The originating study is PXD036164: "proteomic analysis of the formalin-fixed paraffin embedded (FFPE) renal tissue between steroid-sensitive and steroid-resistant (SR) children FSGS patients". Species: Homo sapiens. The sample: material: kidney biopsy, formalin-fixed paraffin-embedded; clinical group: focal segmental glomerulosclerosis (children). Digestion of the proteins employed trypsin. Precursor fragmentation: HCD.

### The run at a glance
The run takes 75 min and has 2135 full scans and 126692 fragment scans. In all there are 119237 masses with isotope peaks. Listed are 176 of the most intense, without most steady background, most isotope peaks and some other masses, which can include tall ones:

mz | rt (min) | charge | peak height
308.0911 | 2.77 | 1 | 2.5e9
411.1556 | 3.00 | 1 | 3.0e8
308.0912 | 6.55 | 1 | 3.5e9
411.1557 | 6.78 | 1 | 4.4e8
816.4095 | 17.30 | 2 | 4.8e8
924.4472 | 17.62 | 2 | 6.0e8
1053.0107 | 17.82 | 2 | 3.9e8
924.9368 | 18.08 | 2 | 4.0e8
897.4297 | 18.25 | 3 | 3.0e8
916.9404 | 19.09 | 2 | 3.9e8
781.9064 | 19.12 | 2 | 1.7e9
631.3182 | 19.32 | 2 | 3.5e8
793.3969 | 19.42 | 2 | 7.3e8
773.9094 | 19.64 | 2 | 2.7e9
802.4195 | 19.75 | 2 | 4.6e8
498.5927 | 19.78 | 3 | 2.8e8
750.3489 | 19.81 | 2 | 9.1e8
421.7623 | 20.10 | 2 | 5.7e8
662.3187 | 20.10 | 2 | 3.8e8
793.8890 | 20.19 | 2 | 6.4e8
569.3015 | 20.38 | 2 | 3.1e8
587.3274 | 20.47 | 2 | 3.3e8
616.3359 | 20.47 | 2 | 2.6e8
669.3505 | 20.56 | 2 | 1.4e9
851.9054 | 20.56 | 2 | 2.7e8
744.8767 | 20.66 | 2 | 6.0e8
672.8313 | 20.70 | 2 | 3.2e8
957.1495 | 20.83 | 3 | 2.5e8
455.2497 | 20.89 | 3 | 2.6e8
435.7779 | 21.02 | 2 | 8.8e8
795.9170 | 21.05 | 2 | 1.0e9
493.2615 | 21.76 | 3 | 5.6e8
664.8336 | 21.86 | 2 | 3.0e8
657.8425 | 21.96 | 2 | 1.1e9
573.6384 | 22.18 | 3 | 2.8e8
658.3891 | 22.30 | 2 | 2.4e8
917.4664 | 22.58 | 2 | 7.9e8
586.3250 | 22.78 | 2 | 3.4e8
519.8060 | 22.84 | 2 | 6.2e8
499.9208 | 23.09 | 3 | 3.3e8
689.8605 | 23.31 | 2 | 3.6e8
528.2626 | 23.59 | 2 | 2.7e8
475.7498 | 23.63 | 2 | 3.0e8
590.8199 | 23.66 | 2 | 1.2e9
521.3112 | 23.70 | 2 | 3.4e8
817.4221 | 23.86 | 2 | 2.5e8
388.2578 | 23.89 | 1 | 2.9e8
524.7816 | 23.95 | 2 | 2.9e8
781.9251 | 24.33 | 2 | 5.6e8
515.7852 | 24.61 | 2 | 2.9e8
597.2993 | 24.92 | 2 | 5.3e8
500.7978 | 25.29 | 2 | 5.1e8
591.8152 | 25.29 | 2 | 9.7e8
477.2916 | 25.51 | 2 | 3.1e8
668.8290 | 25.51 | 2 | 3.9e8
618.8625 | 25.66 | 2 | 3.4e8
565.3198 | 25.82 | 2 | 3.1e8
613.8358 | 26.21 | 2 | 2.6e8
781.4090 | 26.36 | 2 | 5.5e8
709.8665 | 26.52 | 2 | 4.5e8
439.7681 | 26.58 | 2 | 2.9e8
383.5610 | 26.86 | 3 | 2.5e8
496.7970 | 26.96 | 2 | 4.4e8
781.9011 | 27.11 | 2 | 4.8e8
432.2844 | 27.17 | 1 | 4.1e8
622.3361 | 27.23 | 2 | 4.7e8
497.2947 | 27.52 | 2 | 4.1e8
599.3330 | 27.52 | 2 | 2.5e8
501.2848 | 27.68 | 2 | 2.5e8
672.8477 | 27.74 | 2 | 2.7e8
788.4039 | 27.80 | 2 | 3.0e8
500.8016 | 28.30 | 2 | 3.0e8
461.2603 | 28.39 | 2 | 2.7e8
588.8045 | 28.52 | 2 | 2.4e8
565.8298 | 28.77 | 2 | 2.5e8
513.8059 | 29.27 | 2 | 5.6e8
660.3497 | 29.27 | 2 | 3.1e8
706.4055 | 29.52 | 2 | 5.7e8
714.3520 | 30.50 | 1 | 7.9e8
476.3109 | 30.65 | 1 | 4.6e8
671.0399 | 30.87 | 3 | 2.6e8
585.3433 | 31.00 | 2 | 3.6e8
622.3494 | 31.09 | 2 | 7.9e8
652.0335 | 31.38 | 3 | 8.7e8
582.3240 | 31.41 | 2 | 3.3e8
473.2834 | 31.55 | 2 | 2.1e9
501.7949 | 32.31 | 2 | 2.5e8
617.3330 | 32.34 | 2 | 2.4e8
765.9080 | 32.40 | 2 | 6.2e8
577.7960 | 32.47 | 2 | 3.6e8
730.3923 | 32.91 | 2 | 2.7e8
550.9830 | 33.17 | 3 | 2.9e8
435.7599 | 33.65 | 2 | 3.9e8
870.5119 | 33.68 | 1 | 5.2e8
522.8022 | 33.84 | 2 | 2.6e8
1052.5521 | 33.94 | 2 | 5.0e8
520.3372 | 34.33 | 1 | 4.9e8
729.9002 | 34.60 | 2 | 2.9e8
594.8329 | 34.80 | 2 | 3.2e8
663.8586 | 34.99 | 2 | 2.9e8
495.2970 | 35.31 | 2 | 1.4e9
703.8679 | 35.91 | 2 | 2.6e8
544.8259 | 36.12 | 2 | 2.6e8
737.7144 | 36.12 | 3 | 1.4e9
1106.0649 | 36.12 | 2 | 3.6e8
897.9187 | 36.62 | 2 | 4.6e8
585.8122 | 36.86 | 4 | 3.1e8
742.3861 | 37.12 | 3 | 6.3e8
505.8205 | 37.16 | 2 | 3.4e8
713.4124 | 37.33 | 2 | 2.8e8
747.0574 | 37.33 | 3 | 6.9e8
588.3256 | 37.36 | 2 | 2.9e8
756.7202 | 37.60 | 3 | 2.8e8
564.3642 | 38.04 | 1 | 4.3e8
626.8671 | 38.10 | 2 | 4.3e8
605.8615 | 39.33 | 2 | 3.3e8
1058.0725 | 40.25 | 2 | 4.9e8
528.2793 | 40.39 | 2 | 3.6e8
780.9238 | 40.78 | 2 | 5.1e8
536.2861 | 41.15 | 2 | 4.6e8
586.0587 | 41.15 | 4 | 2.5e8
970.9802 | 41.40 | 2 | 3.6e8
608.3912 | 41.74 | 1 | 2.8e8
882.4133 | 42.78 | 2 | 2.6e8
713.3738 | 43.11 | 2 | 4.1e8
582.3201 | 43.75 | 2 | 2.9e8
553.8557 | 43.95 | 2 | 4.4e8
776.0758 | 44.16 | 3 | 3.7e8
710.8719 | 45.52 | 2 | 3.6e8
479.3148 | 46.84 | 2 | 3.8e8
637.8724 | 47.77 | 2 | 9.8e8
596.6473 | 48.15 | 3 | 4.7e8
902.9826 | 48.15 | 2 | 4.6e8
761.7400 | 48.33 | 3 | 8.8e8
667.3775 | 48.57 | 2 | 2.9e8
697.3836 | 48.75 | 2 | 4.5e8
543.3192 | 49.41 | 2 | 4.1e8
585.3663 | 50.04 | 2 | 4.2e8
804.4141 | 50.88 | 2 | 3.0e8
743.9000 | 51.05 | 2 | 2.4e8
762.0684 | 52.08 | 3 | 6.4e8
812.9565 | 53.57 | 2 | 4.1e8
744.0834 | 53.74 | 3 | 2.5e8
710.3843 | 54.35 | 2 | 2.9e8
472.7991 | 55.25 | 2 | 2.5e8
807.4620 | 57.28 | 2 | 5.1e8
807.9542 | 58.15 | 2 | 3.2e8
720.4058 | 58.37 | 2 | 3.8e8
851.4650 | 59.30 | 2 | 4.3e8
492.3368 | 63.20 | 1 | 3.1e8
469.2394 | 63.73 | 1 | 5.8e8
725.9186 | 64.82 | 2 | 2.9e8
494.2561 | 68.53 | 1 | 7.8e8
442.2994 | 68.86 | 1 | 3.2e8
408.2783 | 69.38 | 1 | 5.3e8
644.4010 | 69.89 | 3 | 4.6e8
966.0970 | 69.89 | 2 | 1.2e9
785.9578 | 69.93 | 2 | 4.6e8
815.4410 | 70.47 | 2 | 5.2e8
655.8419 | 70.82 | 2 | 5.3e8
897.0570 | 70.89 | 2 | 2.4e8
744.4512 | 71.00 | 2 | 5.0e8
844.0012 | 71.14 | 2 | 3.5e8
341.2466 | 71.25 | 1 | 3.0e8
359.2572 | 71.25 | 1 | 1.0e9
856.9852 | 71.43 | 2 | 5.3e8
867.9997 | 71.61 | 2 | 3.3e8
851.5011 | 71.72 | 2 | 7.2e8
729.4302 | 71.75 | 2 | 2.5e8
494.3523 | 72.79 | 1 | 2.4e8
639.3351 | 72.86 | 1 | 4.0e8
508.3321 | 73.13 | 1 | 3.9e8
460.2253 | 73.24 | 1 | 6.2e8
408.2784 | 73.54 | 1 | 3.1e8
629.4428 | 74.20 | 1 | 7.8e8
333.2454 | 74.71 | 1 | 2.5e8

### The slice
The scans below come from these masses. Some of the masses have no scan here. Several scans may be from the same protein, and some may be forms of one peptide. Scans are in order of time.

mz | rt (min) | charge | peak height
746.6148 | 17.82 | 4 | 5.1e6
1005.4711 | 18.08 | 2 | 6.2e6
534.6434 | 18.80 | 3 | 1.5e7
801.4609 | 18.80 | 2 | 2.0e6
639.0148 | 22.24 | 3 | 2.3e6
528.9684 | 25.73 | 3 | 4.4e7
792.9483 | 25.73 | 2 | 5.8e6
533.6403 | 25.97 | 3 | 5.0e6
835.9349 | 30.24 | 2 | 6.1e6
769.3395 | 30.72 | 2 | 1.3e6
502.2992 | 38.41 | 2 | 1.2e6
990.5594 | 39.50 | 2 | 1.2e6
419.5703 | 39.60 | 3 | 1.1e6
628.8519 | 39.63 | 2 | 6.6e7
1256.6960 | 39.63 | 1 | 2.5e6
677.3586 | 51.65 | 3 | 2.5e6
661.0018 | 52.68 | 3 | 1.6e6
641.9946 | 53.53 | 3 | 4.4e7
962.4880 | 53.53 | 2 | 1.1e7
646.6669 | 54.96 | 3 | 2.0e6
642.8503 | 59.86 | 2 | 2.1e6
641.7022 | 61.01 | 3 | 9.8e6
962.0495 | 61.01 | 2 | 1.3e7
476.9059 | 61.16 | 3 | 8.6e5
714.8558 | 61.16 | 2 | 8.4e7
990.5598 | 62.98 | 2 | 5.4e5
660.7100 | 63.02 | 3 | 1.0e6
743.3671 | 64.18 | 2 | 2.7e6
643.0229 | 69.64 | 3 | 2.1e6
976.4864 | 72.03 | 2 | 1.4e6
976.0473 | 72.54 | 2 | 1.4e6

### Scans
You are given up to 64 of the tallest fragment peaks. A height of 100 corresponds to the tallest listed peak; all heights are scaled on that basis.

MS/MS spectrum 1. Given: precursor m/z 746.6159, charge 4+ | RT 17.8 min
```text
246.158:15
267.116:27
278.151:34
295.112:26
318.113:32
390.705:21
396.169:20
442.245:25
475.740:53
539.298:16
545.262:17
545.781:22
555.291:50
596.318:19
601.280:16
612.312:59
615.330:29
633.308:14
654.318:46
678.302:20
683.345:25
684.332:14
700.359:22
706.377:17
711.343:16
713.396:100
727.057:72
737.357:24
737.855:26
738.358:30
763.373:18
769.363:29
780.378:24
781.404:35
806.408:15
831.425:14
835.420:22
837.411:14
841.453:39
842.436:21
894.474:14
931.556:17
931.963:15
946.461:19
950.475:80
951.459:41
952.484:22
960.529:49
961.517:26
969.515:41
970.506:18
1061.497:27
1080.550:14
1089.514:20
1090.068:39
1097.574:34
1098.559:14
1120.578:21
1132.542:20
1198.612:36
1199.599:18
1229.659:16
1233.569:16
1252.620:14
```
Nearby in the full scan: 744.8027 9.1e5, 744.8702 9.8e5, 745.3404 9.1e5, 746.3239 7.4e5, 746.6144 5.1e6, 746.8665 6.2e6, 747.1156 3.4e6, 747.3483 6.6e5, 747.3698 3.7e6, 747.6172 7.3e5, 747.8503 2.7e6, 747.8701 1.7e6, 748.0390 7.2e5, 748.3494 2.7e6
Peptide candidates: no reliable match

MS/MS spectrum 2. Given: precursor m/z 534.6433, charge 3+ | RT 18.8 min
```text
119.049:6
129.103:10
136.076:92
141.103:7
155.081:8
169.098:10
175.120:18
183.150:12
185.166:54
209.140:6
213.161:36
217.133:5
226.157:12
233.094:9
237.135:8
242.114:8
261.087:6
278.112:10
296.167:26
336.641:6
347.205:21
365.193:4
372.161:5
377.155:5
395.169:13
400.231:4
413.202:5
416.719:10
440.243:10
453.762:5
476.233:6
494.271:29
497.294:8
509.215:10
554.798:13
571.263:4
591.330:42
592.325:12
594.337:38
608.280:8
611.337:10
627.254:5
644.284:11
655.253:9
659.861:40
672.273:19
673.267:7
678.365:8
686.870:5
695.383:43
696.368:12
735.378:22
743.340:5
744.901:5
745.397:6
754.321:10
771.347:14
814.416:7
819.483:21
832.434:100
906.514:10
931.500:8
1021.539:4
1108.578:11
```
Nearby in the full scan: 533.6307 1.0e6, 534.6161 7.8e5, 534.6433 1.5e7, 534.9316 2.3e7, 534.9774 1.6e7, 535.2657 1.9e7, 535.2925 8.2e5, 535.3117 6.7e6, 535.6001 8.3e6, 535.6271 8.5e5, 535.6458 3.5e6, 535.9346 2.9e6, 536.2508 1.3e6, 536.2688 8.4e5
Peptide candidates: {"IVAPISDSPKPPPQR": 0.99}
From: 6-phosphogluconolactonase (PGLS, O95336)
Assigned peaks: y1 at 175.120, y3 at 400.231, y5 at 594.337, y7 at 819.483, y8 at 906.514, y8++ at 453.762, y9 at 1021.539, y10 at 1108.578, y10++ at 554.798, y11++ at 611.337, y12++ at 659.861, y12+++ at 440.243, y13++ at 695.383, y14++ at 744.901, b2 at 213.161, y13-NH3++ at 686.870, a2 at 185.166, int PISD at 413.202, y14++ M+1 at 745.397

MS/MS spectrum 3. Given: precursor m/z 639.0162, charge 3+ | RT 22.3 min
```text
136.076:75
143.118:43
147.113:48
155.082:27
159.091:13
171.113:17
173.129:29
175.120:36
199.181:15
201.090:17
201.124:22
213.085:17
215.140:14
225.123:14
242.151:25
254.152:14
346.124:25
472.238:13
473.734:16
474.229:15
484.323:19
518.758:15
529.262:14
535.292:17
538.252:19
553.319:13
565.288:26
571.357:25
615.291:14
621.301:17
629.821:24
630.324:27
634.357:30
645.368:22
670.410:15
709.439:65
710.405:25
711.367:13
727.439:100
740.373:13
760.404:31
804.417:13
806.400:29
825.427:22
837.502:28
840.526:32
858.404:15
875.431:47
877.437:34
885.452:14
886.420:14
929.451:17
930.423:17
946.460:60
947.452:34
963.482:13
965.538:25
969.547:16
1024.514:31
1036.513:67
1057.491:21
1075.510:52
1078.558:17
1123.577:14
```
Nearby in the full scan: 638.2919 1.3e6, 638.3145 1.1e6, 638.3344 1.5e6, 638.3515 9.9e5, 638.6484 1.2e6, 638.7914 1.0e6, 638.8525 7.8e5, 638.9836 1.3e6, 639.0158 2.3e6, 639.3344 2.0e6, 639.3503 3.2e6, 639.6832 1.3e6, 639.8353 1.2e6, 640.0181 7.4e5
Peptide candidates: {"K[Methyl]ILDSVGIEADDDRLNK": 0.90}
From: Large ribosomal subunit protein P2 (RPLP2, P05387)
Assigned peaks: y1 at 147.113, y5 at 645.368, y6 at 760.404, y7 at 875.431, y8 at 946.460, y8++ at 473.734, y9 at 1075.510, y9++ at 538.252, b6 at 670.410, b7 at 727.439, b8 at 840.526, b9 at 969.547, y7-NH3 at 858.404, y9-H2O at 1057.491, b7-NH3 at 710.405

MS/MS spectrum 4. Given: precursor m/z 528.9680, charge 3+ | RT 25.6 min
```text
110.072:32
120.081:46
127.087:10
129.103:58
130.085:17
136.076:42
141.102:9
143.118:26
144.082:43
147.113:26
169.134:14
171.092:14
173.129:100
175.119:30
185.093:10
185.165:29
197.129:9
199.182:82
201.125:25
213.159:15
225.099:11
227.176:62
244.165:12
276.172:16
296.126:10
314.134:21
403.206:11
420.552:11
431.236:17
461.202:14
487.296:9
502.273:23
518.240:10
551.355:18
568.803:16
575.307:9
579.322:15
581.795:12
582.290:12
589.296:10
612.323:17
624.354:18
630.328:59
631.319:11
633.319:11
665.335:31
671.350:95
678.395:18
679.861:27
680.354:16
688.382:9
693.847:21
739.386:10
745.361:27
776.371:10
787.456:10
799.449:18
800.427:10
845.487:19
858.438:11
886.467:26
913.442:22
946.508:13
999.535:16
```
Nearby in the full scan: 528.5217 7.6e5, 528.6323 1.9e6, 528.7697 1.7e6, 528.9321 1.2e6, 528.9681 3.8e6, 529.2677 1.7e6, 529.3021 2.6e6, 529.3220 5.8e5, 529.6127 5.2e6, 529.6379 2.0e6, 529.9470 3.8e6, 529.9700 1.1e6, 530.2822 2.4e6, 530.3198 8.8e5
Peptide candidates: {"LIVPSEFKPTSPNR": 0.99}
From: Electrogenic sodium bicarbonate cotransporter 1 (SLC4A4, Q9Y6R1)
Assigned peaks: y1 at 175.119, y6 at 671.350, y7 at 799.449, y8 at 946.508, y10++ at 581.795, y11++ at 630.328, y11+++ at 420.552, y12++ at 679.861, b2 at 227.176, a2 at 199.182, int PSE-H2O at 296.126, int PSE at 314.134, int PSEF at 461.202, int PSEFK at 589.296, immonium F at 120.081

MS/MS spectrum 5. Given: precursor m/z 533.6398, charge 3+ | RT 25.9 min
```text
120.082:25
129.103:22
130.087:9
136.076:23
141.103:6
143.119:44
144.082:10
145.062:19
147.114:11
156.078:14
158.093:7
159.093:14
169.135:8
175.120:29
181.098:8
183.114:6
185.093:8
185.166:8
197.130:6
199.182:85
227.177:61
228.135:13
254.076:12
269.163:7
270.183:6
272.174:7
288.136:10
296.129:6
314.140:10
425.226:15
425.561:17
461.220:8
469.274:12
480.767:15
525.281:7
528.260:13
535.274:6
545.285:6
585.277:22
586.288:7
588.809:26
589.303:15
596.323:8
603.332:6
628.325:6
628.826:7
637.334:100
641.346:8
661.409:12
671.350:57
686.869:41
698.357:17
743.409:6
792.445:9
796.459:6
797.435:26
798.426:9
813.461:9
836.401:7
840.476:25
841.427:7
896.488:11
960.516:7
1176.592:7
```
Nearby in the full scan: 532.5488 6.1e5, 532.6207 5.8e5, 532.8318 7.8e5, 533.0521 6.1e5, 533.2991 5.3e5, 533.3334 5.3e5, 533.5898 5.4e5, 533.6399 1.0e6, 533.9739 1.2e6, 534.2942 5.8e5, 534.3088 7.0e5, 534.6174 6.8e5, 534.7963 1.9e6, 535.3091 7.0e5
Against scan 4, this peptide measures about 14.02 Da heavier. The peaks in common include scan 4's b2, y1 and y6. Shifted by that mass, divided by the ion's charge: that scan's y7 to 813.461, y8 to 960.516, y10++ to 588.809, y11++ to 637.334, y11+++ to 425.226.
Peptide candidates: {"LIVPSEFK[Methyl]PTSPNR": 0.90}
From: Electrogenic sodium bicarbonate cotransporter 1 (SLC4A4, Q9Y6R1)
Assigned peaks: y1 at 175.120, y6 at 671.350, y7 at 813.461, y8 at 960.516, y8++ at 480.767, y9++ at 545.285, y10 at 1176.592, y10++ at 588.809, y11++ at 637.334, y11+++ at 425.226, y12++ at 686.869, y13++ at 743.409, b2 at 227.177, y1-NH3 at 158.093, y11-H2O++ at 628.325, y11-NH3++ at 628.826, a2 at 199.182, int VP-CO at 169.135, int PS at 185.093, int VP at 197.130, immonium F at 120.082, y11+++ M+1 at 425.561

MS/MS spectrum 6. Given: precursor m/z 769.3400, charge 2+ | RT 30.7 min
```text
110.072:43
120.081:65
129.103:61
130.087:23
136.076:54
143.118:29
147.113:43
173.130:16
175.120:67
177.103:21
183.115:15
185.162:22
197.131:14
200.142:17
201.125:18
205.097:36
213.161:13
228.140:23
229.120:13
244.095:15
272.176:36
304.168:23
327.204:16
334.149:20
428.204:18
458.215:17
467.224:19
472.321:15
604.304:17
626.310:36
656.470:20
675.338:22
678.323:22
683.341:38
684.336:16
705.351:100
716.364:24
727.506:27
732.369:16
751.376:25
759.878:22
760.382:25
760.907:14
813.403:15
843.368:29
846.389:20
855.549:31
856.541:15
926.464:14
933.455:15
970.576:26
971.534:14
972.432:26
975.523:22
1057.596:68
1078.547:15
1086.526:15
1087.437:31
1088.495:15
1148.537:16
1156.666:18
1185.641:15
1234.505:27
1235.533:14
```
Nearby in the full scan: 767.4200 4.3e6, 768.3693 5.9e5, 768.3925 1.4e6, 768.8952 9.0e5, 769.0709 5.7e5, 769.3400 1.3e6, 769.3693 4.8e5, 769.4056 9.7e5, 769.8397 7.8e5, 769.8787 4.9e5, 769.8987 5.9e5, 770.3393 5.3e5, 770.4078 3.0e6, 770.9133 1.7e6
Peptide candidates: {"GFVFDEC[Carbamidomethyl]GPPC[Carbamidomethyl]PR": 0.99}
From: Kielin/chordin-like protein (KCP, Q6ZWJ8)
Assigned peaks: y1 at 175.120, y2 at 272.176, y5 at 626.310, y6 at 683.341, y7 at 843.368, y9 at 1087.437, y10 at 1234.505, b2 at 205.097, b3 at 304.168, a2 at 177.103, immonium F at 120.081

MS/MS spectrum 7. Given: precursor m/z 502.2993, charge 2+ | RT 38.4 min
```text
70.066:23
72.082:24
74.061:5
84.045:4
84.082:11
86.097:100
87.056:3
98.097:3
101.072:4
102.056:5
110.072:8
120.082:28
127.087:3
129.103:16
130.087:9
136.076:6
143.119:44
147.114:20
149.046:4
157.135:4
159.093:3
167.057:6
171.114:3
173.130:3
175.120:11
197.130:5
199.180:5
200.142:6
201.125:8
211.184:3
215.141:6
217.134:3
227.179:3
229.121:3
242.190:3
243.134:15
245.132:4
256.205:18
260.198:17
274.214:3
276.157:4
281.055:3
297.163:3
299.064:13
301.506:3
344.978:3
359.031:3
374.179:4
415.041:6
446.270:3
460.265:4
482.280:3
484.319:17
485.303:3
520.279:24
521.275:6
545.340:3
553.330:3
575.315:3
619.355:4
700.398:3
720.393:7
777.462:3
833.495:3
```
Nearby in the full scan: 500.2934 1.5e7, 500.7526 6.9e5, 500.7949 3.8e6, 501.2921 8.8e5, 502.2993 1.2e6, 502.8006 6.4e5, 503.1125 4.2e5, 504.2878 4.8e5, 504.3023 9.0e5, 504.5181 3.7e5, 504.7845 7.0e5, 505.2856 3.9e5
Peptide candidates: {"[Carbamidomethyl]-LLTVPFEK": 0.90}
From: 6-phosphogluconolactonase (PGLS, O95336)
Assigned peaks: y1 at 147.114, y2 at 276.157, y4 at 520.279, y5 at 619.355, y6 at 720.393, y7 at 833.495, b1 at 171.114, b4 at 484.319, y1-H2O at 129.103, y1-NH3 at 130.087, a1 at 143.119, a2 at 256.205, int TV-CO at 173.130, int VP at 197.130, int TV at 201.125, int LT at 215.141, int PF-CO at 217.134, int PF at 245.132, immonium P at 70.066, immonium V at 72.082, immonium T at 74.061, immonium E-H2O at 84.045, immonium K-NH3 at 84.082, immonium L/I at 86.097, immonium E at 102.056, immonium F at 120.082

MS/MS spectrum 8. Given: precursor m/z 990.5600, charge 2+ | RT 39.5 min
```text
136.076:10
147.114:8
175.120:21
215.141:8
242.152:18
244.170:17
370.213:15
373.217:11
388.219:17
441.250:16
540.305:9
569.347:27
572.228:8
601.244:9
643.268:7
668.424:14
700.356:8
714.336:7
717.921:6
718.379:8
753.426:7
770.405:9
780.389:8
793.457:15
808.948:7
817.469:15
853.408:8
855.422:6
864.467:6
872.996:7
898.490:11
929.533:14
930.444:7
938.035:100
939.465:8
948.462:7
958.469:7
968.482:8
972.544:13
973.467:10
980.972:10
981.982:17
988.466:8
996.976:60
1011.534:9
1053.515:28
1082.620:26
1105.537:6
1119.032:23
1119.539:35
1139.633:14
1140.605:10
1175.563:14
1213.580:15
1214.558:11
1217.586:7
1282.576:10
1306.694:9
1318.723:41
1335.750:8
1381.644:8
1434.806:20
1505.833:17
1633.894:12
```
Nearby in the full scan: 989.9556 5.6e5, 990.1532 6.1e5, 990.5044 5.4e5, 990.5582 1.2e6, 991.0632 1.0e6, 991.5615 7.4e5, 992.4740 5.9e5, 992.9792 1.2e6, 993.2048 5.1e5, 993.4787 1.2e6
Peptide candidates: none found

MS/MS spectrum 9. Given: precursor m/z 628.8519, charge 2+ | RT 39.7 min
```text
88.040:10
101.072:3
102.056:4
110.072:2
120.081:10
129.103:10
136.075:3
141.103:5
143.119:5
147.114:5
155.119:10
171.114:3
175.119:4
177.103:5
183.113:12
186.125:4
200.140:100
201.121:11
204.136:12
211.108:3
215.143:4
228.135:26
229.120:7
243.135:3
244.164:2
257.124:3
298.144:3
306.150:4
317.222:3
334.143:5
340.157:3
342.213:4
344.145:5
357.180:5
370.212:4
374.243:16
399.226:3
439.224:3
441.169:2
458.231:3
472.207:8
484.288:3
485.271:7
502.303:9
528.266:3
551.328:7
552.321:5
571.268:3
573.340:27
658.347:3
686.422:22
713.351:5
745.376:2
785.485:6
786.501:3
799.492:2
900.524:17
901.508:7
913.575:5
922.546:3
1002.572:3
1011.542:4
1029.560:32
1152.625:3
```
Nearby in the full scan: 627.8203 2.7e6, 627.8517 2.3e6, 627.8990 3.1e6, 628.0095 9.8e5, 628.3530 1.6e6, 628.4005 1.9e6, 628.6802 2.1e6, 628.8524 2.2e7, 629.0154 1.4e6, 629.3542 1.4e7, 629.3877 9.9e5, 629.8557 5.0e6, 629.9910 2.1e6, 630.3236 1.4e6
Peptide candidates: {"NIEDVIAQGIGK": 0.99}
From: Large ribosomal subunit protein P2 (RPLP2, P05387)
Assigned peaks: y1 at 147.114, y2 at 204.136, y3 at 317.222, y4 at 374.243, y5 at 502.303, y6 at 573.340, y7 at 686.422, y8 at 785.485, y9 at 900.524, y10 at 1029.560, b2 at 228.135, b3 at 357.180, b4 at 472.207, b5 at 571.268, y1-H2O at 129.103, y2-H2O at 186.125, y5-NH3 at 485.271, y10-H2O at 1011.542, b2-NH3 at 211.108, b3-NH3 at 340.157, a2 at 200.140, int GI-CO at 143.119, int GI at 171.114, int IE at 243.135, int AQG at 257.124, int EDV at 344.145, int IAQG at 370.212, int DVIA at 399.226, immonium D at 88.040, immonium Q at 101.072, immonium E at 102.056

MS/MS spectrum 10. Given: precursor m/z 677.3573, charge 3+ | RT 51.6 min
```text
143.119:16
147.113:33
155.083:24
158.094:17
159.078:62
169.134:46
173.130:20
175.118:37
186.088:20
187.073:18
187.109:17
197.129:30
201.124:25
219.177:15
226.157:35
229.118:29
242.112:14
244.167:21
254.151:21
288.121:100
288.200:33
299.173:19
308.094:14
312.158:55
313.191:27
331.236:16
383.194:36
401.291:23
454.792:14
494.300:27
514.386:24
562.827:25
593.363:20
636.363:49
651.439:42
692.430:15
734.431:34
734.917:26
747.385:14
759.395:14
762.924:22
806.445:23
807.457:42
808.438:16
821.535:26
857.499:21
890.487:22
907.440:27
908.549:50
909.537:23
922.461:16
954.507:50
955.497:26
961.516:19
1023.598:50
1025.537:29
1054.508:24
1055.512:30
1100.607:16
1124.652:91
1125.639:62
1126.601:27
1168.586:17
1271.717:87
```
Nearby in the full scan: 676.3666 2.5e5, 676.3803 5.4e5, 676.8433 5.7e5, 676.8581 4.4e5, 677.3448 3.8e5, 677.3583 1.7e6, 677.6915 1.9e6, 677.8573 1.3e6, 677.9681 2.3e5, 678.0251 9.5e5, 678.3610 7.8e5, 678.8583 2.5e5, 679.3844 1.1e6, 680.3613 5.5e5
Peptide candidates: {"TGEMSGPVFTDSGIHIILR": 0.99}
From: Peptidyl-prolyl cis-trans isomerase NIMA-interacting 1 (PIN1, Q13526)
Assigned peaks: y1 at 175.118, y2 at 288.200, y3 at 401.291, y5 at 651.439, y7 at 821.535, y8++ at 454.792, y9 at 1023.598, y10 at 1124.652, y10++ at 562.827, y11 at 1271.717, y11++ at 636.363, y13++ at 734.431, y14++ at 762.924, y15++ at 806.445, b2 at 159.078, b3 at 288.121, y1-NH3 at 158.094, int GPV at 254.151

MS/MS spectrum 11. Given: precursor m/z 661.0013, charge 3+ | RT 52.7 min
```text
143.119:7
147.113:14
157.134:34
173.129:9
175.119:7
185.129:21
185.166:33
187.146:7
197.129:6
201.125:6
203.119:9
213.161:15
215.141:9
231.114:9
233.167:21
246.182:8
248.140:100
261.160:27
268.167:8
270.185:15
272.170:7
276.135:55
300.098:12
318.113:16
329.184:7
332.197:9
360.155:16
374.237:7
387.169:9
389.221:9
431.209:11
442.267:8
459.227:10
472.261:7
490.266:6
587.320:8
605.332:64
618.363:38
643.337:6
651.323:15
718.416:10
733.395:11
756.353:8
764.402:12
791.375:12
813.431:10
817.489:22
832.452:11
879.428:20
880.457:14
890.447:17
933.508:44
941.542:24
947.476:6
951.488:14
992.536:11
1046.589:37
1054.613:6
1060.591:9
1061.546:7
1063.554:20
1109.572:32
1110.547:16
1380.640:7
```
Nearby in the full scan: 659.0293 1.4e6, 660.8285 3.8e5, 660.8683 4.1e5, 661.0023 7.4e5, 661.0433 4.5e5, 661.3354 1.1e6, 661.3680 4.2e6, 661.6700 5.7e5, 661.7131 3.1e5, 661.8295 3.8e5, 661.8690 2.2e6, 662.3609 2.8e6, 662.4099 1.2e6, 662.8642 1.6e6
Peptide candidates: {"AIATLMSDEVFH[Carbamidomethyl]DIAYK": 0.20, "AIATLMSDE[Carbamidomethyl]VFHDIAYK": 0.05, "AIATLMSD[Carbamidomethyl]EVFHDIAYK": 0.05, "other": 0.70}
From: Electrogenic sodium bicarbonate cotransporter 1 (SLC4A4, Q9Y6R1), if the peptide is right
Assigned peaks (first sequence): y1 at 147.113, y11 at 1380.640, y12++ at 756.353, b2 at 185.129, a2 at 157.134

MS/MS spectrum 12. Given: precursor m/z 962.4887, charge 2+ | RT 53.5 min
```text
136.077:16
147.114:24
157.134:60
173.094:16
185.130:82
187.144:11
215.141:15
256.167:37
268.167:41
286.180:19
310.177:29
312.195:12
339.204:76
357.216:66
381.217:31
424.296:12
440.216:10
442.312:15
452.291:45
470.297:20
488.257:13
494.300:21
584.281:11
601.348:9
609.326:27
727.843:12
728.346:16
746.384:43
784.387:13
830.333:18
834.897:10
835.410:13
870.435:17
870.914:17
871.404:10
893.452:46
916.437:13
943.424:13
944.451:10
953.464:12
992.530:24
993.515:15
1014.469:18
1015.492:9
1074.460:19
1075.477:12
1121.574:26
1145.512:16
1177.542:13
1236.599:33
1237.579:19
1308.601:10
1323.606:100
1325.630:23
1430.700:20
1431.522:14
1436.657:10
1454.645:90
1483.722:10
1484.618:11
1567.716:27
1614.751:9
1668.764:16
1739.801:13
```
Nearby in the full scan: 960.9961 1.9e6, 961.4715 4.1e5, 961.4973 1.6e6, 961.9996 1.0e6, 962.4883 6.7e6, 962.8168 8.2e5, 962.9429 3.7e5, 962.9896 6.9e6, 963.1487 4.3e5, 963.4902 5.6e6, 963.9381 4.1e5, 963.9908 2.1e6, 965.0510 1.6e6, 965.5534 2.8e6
Peptide candidates: {"AIATLMSDEVFHDIAYK": 0.99}
From: Electrogenic sodium bicarbonate cotransporter 1 (SLC4A4, Q9Y6R1)
Assigned peaks: y1 at 147.114, y2 at 310.177, y3 at 381.217, y4 at 494.300, y5 at 609.326, y6 at 746.384, y7 at 893.452, y8 at 992.530, y9 at 1121.574, y10 at 1236.599, y11 at 1323.606, y12 at 1454.645, y12++ at 727.843, y13 at 1567.716, y13++ at 784.387, y14 at 1668.764, y14++ at 834.897, y15 at 1739.801, y15++ at 870.435, b2 at 185.130, b3 at 256.167, b4 at 357.216, b5 at 470.297, b6 at 601.348, y8-NH3++ at 488.257, y12-H2O at 1436.657, b4-H2O at 339.204, b5-H2O at 452.291, a2 at 157.134, precursor-H2O++ at 953.464, int AT at 173.094, int TL-CO at 187.144, int TL at 215.141, int IAT-H2O at 268.167, int IAT at 286.180, immonium Y at 136.077, y12++ M+1 at 728.346

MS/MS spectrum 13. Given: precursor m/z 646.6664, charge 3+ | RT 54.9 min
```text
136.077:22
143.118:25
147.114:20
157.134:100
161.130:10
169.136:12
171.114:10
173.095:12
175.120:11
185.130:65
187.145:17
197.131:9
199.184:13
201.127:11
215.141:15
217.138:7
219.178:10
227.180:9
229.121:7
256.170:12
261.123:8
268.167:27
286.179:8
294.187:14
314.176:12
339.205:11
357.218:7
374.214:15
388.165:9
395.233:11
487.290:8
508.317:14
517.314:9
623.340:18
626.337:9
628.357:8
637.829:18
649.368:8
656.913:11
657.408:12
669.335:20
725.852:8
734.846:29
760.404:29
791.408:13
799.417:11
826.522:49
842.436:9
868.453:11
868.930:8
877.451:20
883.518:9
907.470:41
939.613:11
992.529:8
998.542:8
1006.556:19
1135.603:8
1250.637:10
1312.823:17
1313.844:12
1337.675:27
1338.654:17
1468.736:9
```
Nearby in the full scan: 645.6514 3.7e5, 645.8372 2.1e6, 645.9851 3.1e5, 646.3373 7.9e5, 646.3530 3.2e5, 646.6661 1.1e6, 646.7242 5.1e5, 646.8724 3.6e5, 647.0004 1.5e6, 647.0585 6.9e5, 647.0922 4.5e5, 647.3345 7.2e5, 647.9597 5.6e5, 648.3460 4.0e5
Peptide candidates: no confident match

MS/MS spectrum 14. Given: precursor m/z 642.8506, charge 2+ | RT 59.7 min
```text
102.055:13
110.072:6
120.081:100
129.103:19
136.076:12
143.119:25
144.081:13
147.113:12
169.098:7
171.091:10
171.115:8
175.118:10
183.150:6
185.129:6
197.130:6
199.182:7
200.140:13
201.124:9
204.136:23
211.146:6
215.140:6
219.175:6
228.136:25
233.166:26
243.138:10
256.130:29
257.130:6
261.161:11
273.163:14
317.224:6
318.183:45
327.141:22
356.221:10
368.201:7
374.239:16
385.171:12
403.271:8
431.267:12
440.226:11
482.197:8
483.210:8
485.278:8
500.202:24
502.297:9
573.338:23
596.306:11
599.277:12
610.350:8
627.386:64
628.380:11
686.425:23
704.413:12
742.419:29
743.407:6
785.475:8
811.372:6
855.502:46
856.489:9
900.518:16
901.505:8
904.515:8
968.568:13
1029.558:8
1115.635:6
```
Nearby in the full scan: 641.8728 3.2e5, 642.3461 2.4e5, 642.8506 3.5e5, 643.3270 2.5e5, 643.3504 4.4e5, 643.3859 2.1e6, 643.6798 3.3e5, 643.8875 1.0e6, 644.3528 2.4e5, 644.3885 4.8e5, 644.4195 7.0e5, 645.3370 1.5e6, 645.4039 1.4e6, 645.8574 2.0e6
Relative to scan 9, this peptide measures about 28.00 Da heavier. Recurring here: scan 9's y3, y4, y5, y6, y7, y8, y9 and y10. Moved by the same mass: scan 9's b2 to 256.130, b3 to 385.171, b4 to 500.202, b5 to 599.277.
Peptide candidates: {"[Formyl]-NIEDVIAQGIGK": 0.90}
From: Large ribosomal subunit protein P2 (RPLP2, P05387)
Assigned peaks: y1 at 147.113, y2 at 204.136, y3 at 317.224, y4 at 374.239, y5 at 502.297, y6 at 573.338, y7 at 686.425, y8 at 785.475, y9 at 900.518, y10 at 1029.558, b2 at 256.130, b3 at 385.171, b4 at 500.202, b5 at 599.277, y1-H2O at 129.103, y5-NH3 at 485.278, b4-H2O at 482.197, a2 at 228.136, immonium E at 102.055

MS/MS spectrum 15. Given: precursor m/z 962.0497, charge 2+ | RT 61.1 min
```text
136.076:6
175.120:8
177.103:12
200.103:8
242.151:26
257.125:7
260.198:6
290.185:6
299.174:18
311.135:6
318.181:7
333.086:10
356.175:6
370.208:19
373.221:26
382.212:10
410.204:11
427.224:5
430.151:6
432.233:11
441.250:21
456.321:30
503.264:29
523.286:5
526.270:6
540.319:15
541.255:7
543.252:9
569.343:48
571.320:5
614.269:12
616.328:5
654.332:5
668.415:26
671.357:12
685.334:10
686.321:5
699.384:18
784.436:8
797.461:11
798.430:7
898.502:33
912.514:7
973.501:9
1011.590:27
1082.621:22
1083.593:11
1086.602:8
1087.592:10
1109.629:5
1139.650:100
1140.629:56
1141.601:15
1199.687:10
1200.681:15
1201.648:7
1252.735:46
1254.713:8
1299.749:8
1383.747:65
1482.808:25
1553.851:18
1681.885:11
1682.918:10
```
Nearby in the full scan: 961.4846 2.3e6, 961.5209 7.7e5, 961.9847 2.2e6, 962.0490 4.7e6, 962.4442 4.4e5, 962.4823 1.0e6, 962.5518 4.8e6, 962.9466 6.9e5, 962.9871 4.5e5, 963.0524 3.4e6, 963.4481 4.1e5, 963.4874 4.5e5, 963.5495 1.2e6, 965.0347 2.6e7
Peptide candidates: {"LQQAVMLGALTEVPVPTR": 0.99}
From: Electrogenic sodium bicarbonate cotransporter 1 (SLC4A4, Q9Y6R1)
Assigned peaks: y1 at 175.120, y3 at 373.221, y5 at 569.343, y6 at 668.415, y7 at 797.461, y8 at 898.502, y9 at 1011.590, y10 at 1082.621, y11 at 1139.650, y12 at 1252.735, y13 at 1383.747, y14 at 1482.808, y15 at 1553.851, b2 at 242.151, b3 at 370.208, b4 at 441.250, b5 at 540.319, b6 at 671.357, b7 at 784.436, b9 at 912.514, b5-NH3 at 523.286, b6-NH3 at 654.332, int QA at 200.103, int QQ at 257.125, int QAV at 299.174, int TEVP at 427.224

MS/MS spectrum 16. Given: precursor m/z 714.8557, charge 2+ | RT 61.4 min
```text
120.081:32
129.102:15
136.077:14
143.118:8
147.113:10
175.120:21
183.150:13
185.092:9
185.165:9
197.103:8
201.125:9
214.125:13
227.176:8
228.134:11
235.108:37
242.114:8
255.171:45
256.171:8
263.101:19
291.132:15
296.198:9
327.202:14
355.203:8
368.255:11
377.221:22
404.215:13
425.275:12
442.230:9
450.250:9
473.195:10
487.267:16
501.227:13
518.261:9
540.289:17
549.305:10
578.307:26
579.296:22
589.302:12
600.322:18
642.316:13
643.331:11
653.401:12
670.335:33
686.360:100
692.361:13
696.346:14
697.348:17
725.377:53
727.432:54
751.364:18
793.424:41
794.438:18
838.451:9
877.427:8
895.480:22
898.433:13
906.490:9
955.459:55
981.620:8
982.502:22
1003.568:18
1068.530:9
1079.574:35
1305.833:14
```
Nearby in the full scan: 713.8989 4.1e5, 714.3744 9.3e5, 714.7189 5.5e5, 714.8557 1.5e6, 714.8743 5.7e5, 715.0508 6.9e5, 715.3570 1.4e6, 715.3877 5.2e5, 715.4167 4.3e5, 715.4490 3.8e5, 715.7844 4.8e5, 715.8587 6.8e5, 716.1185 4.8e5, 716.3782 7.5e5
Peptide candidates: {"DFSPSGIFGAFQR": 0.99}
From: ATP synthase F(0) complex subunit f, mitochondrial (ATP5MF, P56134)
Assigned peaks: y1 at 175.120, y3 at 450.250, y5 at 578.307, y6 at 725.377, y7 at 838.451, y8 at 895.480, y9 at 982.502, y10 at 1079.574, y10++ at 540.289, b2 at 263.101, a2 at 235.108, int PSG at 242.114, immonium F at 120.081

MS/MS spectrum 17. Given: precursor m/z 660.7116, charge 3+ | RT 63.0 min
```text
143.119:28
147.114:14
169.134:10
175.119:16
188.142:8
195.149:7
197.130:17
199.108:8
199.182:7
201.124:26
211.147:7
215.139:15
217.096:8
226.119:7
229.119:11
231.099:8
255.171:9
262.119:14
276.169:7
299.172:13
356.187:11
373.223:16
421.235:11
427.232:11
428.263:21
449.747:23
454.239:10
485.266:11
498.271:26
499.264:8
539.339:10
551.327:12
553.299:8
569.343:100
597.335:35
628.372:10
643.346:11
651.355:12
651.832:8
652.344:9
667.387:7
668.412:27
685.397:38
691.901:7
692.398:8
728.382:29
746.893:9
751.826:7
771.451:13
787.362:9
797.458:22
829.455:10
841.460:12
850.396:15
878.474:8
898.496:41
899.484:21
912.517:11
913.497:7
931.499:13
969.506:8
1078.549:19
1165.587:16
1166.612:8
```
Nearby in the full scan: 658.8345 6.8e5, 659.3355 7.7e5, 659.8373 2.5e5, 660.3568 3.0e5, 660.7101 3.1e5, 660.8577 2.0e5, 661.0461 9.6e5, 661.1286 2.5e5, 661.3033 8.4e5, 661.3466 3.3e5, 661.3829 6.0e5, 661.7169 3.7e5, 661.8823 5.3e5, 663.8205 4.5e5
Compared with scan 15, the neutral mass is about 57.03 Da heavier. Recurring here: that scan's y1, y3, y5, y6 and y7. Shifted by that mass: that scan's b2 to 299.172, b3 to 427.232, b4 to 498.271, b5 to 597.335, b6 to 728.382.
Peptide candidates: {"[Carbamidomethyl]-LQQAVMLGALTEVPVPTR": 0.70, "other": 0.30}
From: Electrogenic sodium bicarbonate cotransporter 1 (SLC4A4, Q9Y6R1), if the peptide is right
Assigned peaks: y1 at 175.119, y2 at 276.169, y3 at 373.223, y5 at 569.343, y6 at 668.412, y7 at 797.458, y8++ at 449.747, y13++ at 692.398, b2 at 299.172, b3 at 427.232, b4 at 498.271, b5 at 597.335, b6 at 728.382, b7 at 841.460, b8 at 898.496, b9 at 969.506, y3-NH3 at 356.187, y5-H2O at 551.327, b11-NH3 at 1166.612, a1 at 143.119, int VP-CO at 169.134, int VP at 197.130, int PT at 199.108, int EV-CO at 201.124, int LT at 215.139, int EV at 229.119, int TE at 231.099

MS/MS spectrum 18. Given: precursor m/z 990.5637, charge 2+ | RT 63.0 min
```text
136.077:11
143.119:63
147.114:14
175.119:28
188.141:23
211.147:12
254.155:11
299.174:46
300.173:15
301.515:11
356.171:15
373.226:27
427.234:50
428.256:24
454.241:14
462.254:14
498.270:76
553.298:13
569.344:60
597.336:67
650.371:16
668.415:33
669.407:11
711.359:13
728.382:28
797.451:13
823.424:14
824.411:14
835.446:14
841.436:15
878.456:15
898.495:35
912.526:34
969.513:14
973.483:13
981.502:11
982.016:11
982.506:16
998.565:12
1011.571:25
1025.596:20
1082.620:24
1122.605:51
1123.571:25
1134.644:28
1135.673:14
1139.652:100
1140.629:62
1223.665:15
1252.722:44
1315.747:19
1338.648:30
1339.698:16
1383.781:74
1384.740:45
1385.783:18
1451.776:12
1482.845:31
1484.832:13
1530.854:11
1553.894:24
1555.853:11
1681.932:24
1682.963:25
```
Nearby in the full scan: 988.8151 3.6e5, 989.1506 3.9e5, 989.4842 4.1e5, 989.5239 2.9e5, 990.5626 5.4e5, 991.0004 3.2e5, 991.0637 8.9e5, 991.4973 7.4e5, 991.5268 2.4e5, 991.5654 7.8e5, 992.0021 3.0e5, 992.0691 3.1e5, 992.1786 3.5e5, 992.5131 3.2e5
Compared with scan 15, the neutral mass is about 57.03 Da heavier. Recurring here: scan 15's y1, y3, y5, y6, y7, y9, y11 and y12. Shifted by that mass: that scan's b2 to 299.174, b3 to 427.234, b4 to 498.270, b5 to 597.336, b6 to 728.382.
Peptide candidates: {"[Carbamidomethyl]-LQQAVMLGALTEVPVPTR": 0.70, "other": 0.30}
From: Electrogenic sodium bicarbonate cotransporter 1 (SLC4A4, Q9Y6R1), if the peptide is right
Assigned peaks: y1 at 175.119, y3 at 373.226, y5 at 569.344, y6 at 668.415, y7 at 797.451, y9 at 1011.571, y11 at 1139.652, y12 at 1252.722, y13 at 1383.781, y14 at 1482.845, y15 at 1553.894, y16 at 1681.932, b2 at 299.174, b3 at 427.234, b4 at 498.270, b5 at 597.336, b6 at 728.382, b8 at 898.495, b9 at 969.513, b10 at 1082.620, y11-NH3 at 1122.605, b6-NH3 at 711.359, a1 at 143.119

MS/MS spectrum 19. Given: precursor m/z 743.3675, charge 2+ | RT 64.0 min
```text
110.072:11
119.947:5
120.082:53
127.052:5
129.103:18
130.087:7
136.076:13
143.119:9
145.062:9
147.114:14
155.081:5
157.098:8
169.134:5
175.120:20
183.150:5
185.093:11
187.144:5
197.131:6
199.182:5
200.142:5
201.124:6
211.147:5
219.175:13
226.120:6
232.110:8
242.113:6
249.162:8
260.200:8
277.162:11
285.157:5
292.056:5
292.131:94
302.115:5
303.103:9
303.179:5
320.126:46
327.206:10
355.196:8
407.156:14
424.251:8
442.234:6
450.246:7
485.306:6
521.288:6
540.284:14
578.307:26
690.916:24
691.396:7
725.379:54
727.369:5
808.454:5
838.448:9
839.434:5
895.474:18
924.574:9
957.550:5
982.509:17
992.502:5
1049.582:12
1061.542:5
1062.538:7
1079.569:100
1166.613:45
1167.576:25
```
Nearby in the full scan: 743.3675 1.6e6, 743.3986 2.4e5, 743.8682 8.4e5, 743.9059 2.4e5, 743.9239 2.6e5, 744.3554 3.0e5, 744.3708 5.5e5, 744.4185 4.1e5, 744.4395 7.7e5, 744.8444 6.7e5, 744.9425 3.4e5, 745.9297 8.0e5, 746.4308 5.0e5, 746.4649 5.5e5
Against scan 16, the neutral mass is about 57.02 Da heavier. Shared peaks include scan 16's y3, y5, y6, y7, y8, y9, y10 and y10++. Moved by the same mass: scan 16's b2 to 320.126.
Peptide candidates: {"[Carbamidomethyl]-DFSPSGIFGAFQR": 0.60, "D[Carbamidomethyl]FSPSGIFGAFQR": 0.10, "other": 0.30}
From: ATP synthase F(0) complex subunit f, mitochondrial (ATP5MF, P56134), if the peptide is right
Assigned peaks (first sequence): y1 at 175.120, y2 at 303.179, y3 at 450.246, y4 at 521.288, y5 at 578.307, y6 at 725.379, y7 at 838.448, y8 at 895.474, y9 at 982.509, y10 at 1079.569, y10++ at 540.284, y11 at 1166.613, b2 at 320.126, b3 at 407.156, y10-H2O at 1061.542, y10-NH3 at 1062.538, b2-H2O at 302.115, a1 at 145.062, a2 at 292.131, int SP-CO at 157.098, int SP at 185.093, int PSG at 242.113, int PSGI at 355.196, immonium F at 120.082

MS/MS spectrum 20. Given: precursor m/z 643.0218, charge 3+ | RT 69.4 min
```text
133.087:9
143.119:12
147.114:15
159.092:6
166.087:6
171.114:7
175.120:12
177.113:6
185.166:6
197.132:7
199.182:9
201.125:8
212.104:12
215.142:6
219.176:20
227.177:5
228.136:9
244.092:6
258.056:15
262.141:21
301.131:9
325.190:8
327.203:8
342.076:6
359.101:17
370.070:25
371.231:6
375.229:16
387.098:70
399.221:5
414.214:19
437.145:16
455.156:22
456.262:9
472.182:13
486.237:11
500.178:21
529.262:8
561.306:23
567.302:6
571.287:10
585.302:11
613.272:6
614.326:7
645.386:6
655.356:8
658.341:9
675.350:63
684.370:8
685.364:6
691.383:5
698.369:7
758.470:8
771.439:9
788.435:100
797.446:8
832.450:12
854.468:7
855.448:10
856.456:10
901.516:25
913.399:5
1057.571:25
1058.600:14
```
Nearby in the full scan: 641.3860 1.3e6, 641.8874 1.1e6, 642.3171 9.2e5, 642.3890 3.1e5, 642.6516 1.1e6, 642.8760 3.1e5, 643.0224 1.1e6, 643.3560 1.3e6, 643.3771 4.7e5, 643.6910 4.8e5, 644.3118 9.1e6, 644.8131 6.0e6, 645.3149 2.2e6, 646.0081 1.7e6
Peptide candidates: unassigned

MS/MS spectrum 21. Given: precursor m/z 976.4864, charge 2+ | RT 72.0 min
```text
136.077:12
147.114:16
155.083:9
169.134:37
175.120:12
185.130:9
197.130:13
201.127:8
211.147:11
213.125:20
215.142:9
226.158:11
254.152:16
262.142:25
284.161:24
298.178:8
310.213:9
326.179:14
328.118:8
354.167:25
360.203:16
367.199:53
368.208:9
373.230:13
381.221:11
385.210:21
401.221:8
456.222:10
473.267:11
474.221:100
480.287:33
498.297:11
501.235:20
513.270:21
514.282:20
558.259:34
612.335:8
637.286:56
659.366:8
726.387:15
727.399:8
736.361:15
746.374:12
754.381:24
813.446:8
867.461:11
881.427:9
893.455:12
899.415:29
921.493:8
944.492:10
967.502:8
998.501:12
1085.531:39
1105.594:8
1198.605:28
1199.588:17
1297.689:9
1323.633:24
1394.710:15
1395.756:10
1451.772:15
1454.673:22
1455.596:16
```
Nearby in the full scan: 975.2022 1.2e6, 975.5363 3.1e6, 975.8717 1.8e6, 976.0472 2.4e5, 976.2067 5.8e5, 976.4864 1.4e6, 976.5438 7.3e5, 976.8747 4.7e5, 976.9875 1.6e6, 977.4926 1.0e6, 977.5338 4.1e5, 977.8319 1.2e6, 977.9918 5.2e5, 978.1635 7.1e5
Against scan 12, this peptide measures about 28.00 Da heavier. The peaks in common include that scan's y1, y3, y7, y11 and y12. Moved by the same mass: that scan's b2 to 213.125, b3 to 284.161, b4 to 385.210, b5 to 498.297.
Peptide candidates: {"[Formyl]-AIATLMSDEVFHDIAYK": 0.85, "other": 0.15}
From: Electrogenic sodium bicarbonate cotransporter 1 (SLC4A4, Q9Y6R1)
Assigned peaks: y1 at 147.114, y3 at 381.221, y7 at 893.455, y11 at 1323.633, y12 at 1454.673, b2 at 213.125, b3 at 284.161, b4 at 385.210, b5 at 498.297, b4-H2O at 367.199, b5-H2O at 480.287, a2 at 185.130, immonium Y at 136.077

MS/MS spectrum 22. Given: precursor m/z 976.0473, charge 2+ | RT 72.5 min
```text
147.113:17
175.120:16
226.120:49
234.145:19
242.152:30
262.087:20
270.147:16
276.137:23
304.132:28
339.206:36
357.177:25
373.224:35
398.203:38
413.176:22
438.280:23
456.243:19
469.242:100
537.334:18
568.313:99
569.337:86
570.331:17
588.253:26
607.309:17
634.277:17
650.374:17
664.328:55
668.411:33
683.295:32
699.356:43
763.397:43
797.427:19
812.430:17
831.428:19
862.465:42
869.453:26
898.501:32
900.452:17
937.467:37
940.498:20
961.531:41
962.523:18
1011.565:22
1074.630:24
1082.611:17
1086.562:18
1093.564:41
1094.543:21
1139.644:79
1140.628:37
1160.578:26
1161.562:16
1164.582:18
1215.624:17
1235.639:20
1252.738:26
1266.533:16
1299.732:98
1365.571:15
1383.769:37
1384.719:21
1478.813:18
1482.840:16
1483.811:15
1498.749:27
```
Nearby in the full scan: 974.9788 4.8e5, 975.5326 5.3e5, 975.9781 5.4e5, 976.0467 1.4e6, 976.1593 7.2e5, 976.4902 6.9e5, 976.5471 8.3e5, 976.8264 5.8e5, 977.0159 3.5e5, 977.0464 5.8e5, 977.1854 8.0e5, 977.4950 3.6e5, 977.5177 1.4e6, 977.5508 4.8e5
Relative to scan 15, this peptide measures about 28.00 Da heavier. Recurring here: scan 15's y3, y5, y6, y8, y10, y11, y12 and y13. Moved by the same mass: that scan's b2 to 270.147, b3 to 398.203, b4 to 469.242, b5 to 568.313, b6 to 699.356.
Peptide candidates: {"[Formyl]-LQQAVMLGALTEVPVPTR": 0.90}
From: Electrogenic sodium bicarbonate cotransporter 1 (SLC4A4, Q9Y6R1)
Assigned peaks: y1 at 175.120, y3 at 373.224, y5 at 569.337, y6 at 668.411, y8 at 898.501, y9 at 1011.565, y10 at 1082.611, y11 at 1139.644, y11++ at 570.331, y12 at 1252.738, y13 at 1383.769, y14 at 1482.840, b2 at 270.147, b3 at 398.203, b4 at 469.242, b5 at 568.313, b6 at 699.356, b7 at 812.430, b8 at 869.453, b9 at 940.498, a2 at 242.152

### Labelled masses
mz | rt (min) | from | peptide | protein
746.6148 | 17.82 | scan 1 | unknown | -
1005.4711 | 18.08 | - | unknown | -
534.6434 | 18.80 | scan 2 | IVAPISDSPKPPPQR | PGLS
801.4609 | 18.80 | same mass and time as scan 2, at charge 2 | IVAPISDSPKPPPQR | PGLS
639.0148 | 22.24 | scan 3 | K[Methyl]ILDSVGIEADDDRLNK | RPLP2
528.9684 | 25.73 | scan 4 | LIVPSEFKPTSPNR | SLC4A4
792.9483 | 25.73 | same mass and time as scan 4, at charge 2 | LIVPSEFKPTSPNR | SLC4A4
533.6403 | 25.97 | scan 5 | LIVPSEFK[Methyl]PTSPNR | SLC4A4
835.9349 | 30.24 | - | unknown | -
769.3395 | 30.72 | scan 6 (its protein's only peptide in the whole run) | GFVFDEC[Carbamidomethyl]GPPC[Carbamidomethyl]PR | KCP (rests on one peptide)
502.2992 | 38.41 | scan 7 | [Carbamidomethyl]-LLTVPFEK | PGLS
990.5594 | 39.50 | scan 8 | unknown | -
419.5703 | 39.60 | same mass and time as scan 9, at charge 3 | NIEDVIAQGIGK | RPLP2
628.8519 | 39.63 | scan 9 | NIEDVIAQGIGK | RPLP2
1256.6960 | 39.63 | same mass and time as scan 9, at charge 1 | NIEDVIAQGIGK | RPLP2
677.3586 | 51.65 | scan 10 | TGEMSGPVFTDSGIHIILR | PIN1
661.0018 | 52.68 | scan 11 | AIATLMSDEVFH[Carbamidomethyl]DIAYK (only a guess) | SLC4A4, if the peptide is right
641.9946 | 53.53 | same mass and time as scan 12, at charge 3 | AIATLMSDEVFHDIAYK | SLC4A4
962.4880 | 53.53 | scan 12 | AIATLMSDEVFHDIAYK | SLC4A4
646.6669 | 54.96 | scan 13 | unknown | -
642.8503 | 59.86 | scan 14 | [Formyl]-NIEDVIAQGIGK | RPLP2
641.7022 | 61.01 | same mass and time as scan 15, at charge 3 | LQQAVMLGALTEVPVPTR | SLC4A4
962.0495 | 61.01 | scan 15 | LQQAVMLGALTEVPVPTR | SLC4A4
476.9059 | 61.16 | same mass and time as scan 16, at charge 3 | DFSPSGIFGAFQR | ATP5MF
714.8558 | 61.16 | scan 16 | DFSPSGIFGAFQR | ATP5MF
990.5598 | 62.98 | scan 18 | [Carbamidomethyl]-LQQAVMLGALTEVPVPTR (uncertain) | SLC4A4, if the peptide is right
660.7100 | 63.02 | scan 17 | [Carbamidomethyl]-LQQAVMLGALTEVPVPTR (uncertain) | SLC4A4, if the peptide is right
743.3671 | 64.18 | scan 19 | [Carbamidomethyl]-DFSPSGIFGAFQR (uncertain) | ATP5MF, if the peptide is right
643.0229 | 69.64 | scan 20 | unknown | -
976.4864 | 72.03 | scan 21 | [Formyl]-AIATLMSDEVFHDIAYK | SLC4A4
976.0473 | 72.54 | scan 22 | [Formyl]-LQQAVMLGALTEVPVPTR | SLC4A4

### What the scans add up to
- Scans 2 and 7: 2 peptides of 6-phosphogluconolactonase (PGLS, O95336). These scans cover residues 171-185 and 247-254 of its 258 residues.
- Scans 3, 9 and 14: 2 peptides of Large ribosomal subunit protein P2 (RPLP2, P05387). These scans cover residues 25-41 and 50-61 of its 115 residues.
- Scans 4, 5, 12, 15, 21 and 22: 3 peptides of Electrogenic sodium bicarbonate cotransporter 1 (SLC4A4, Q9Y6R1). These scans cover residues 305-322, 343-359 and 753-766 of its 1079 residues. Scans 11, 17 and 18 may belong here too.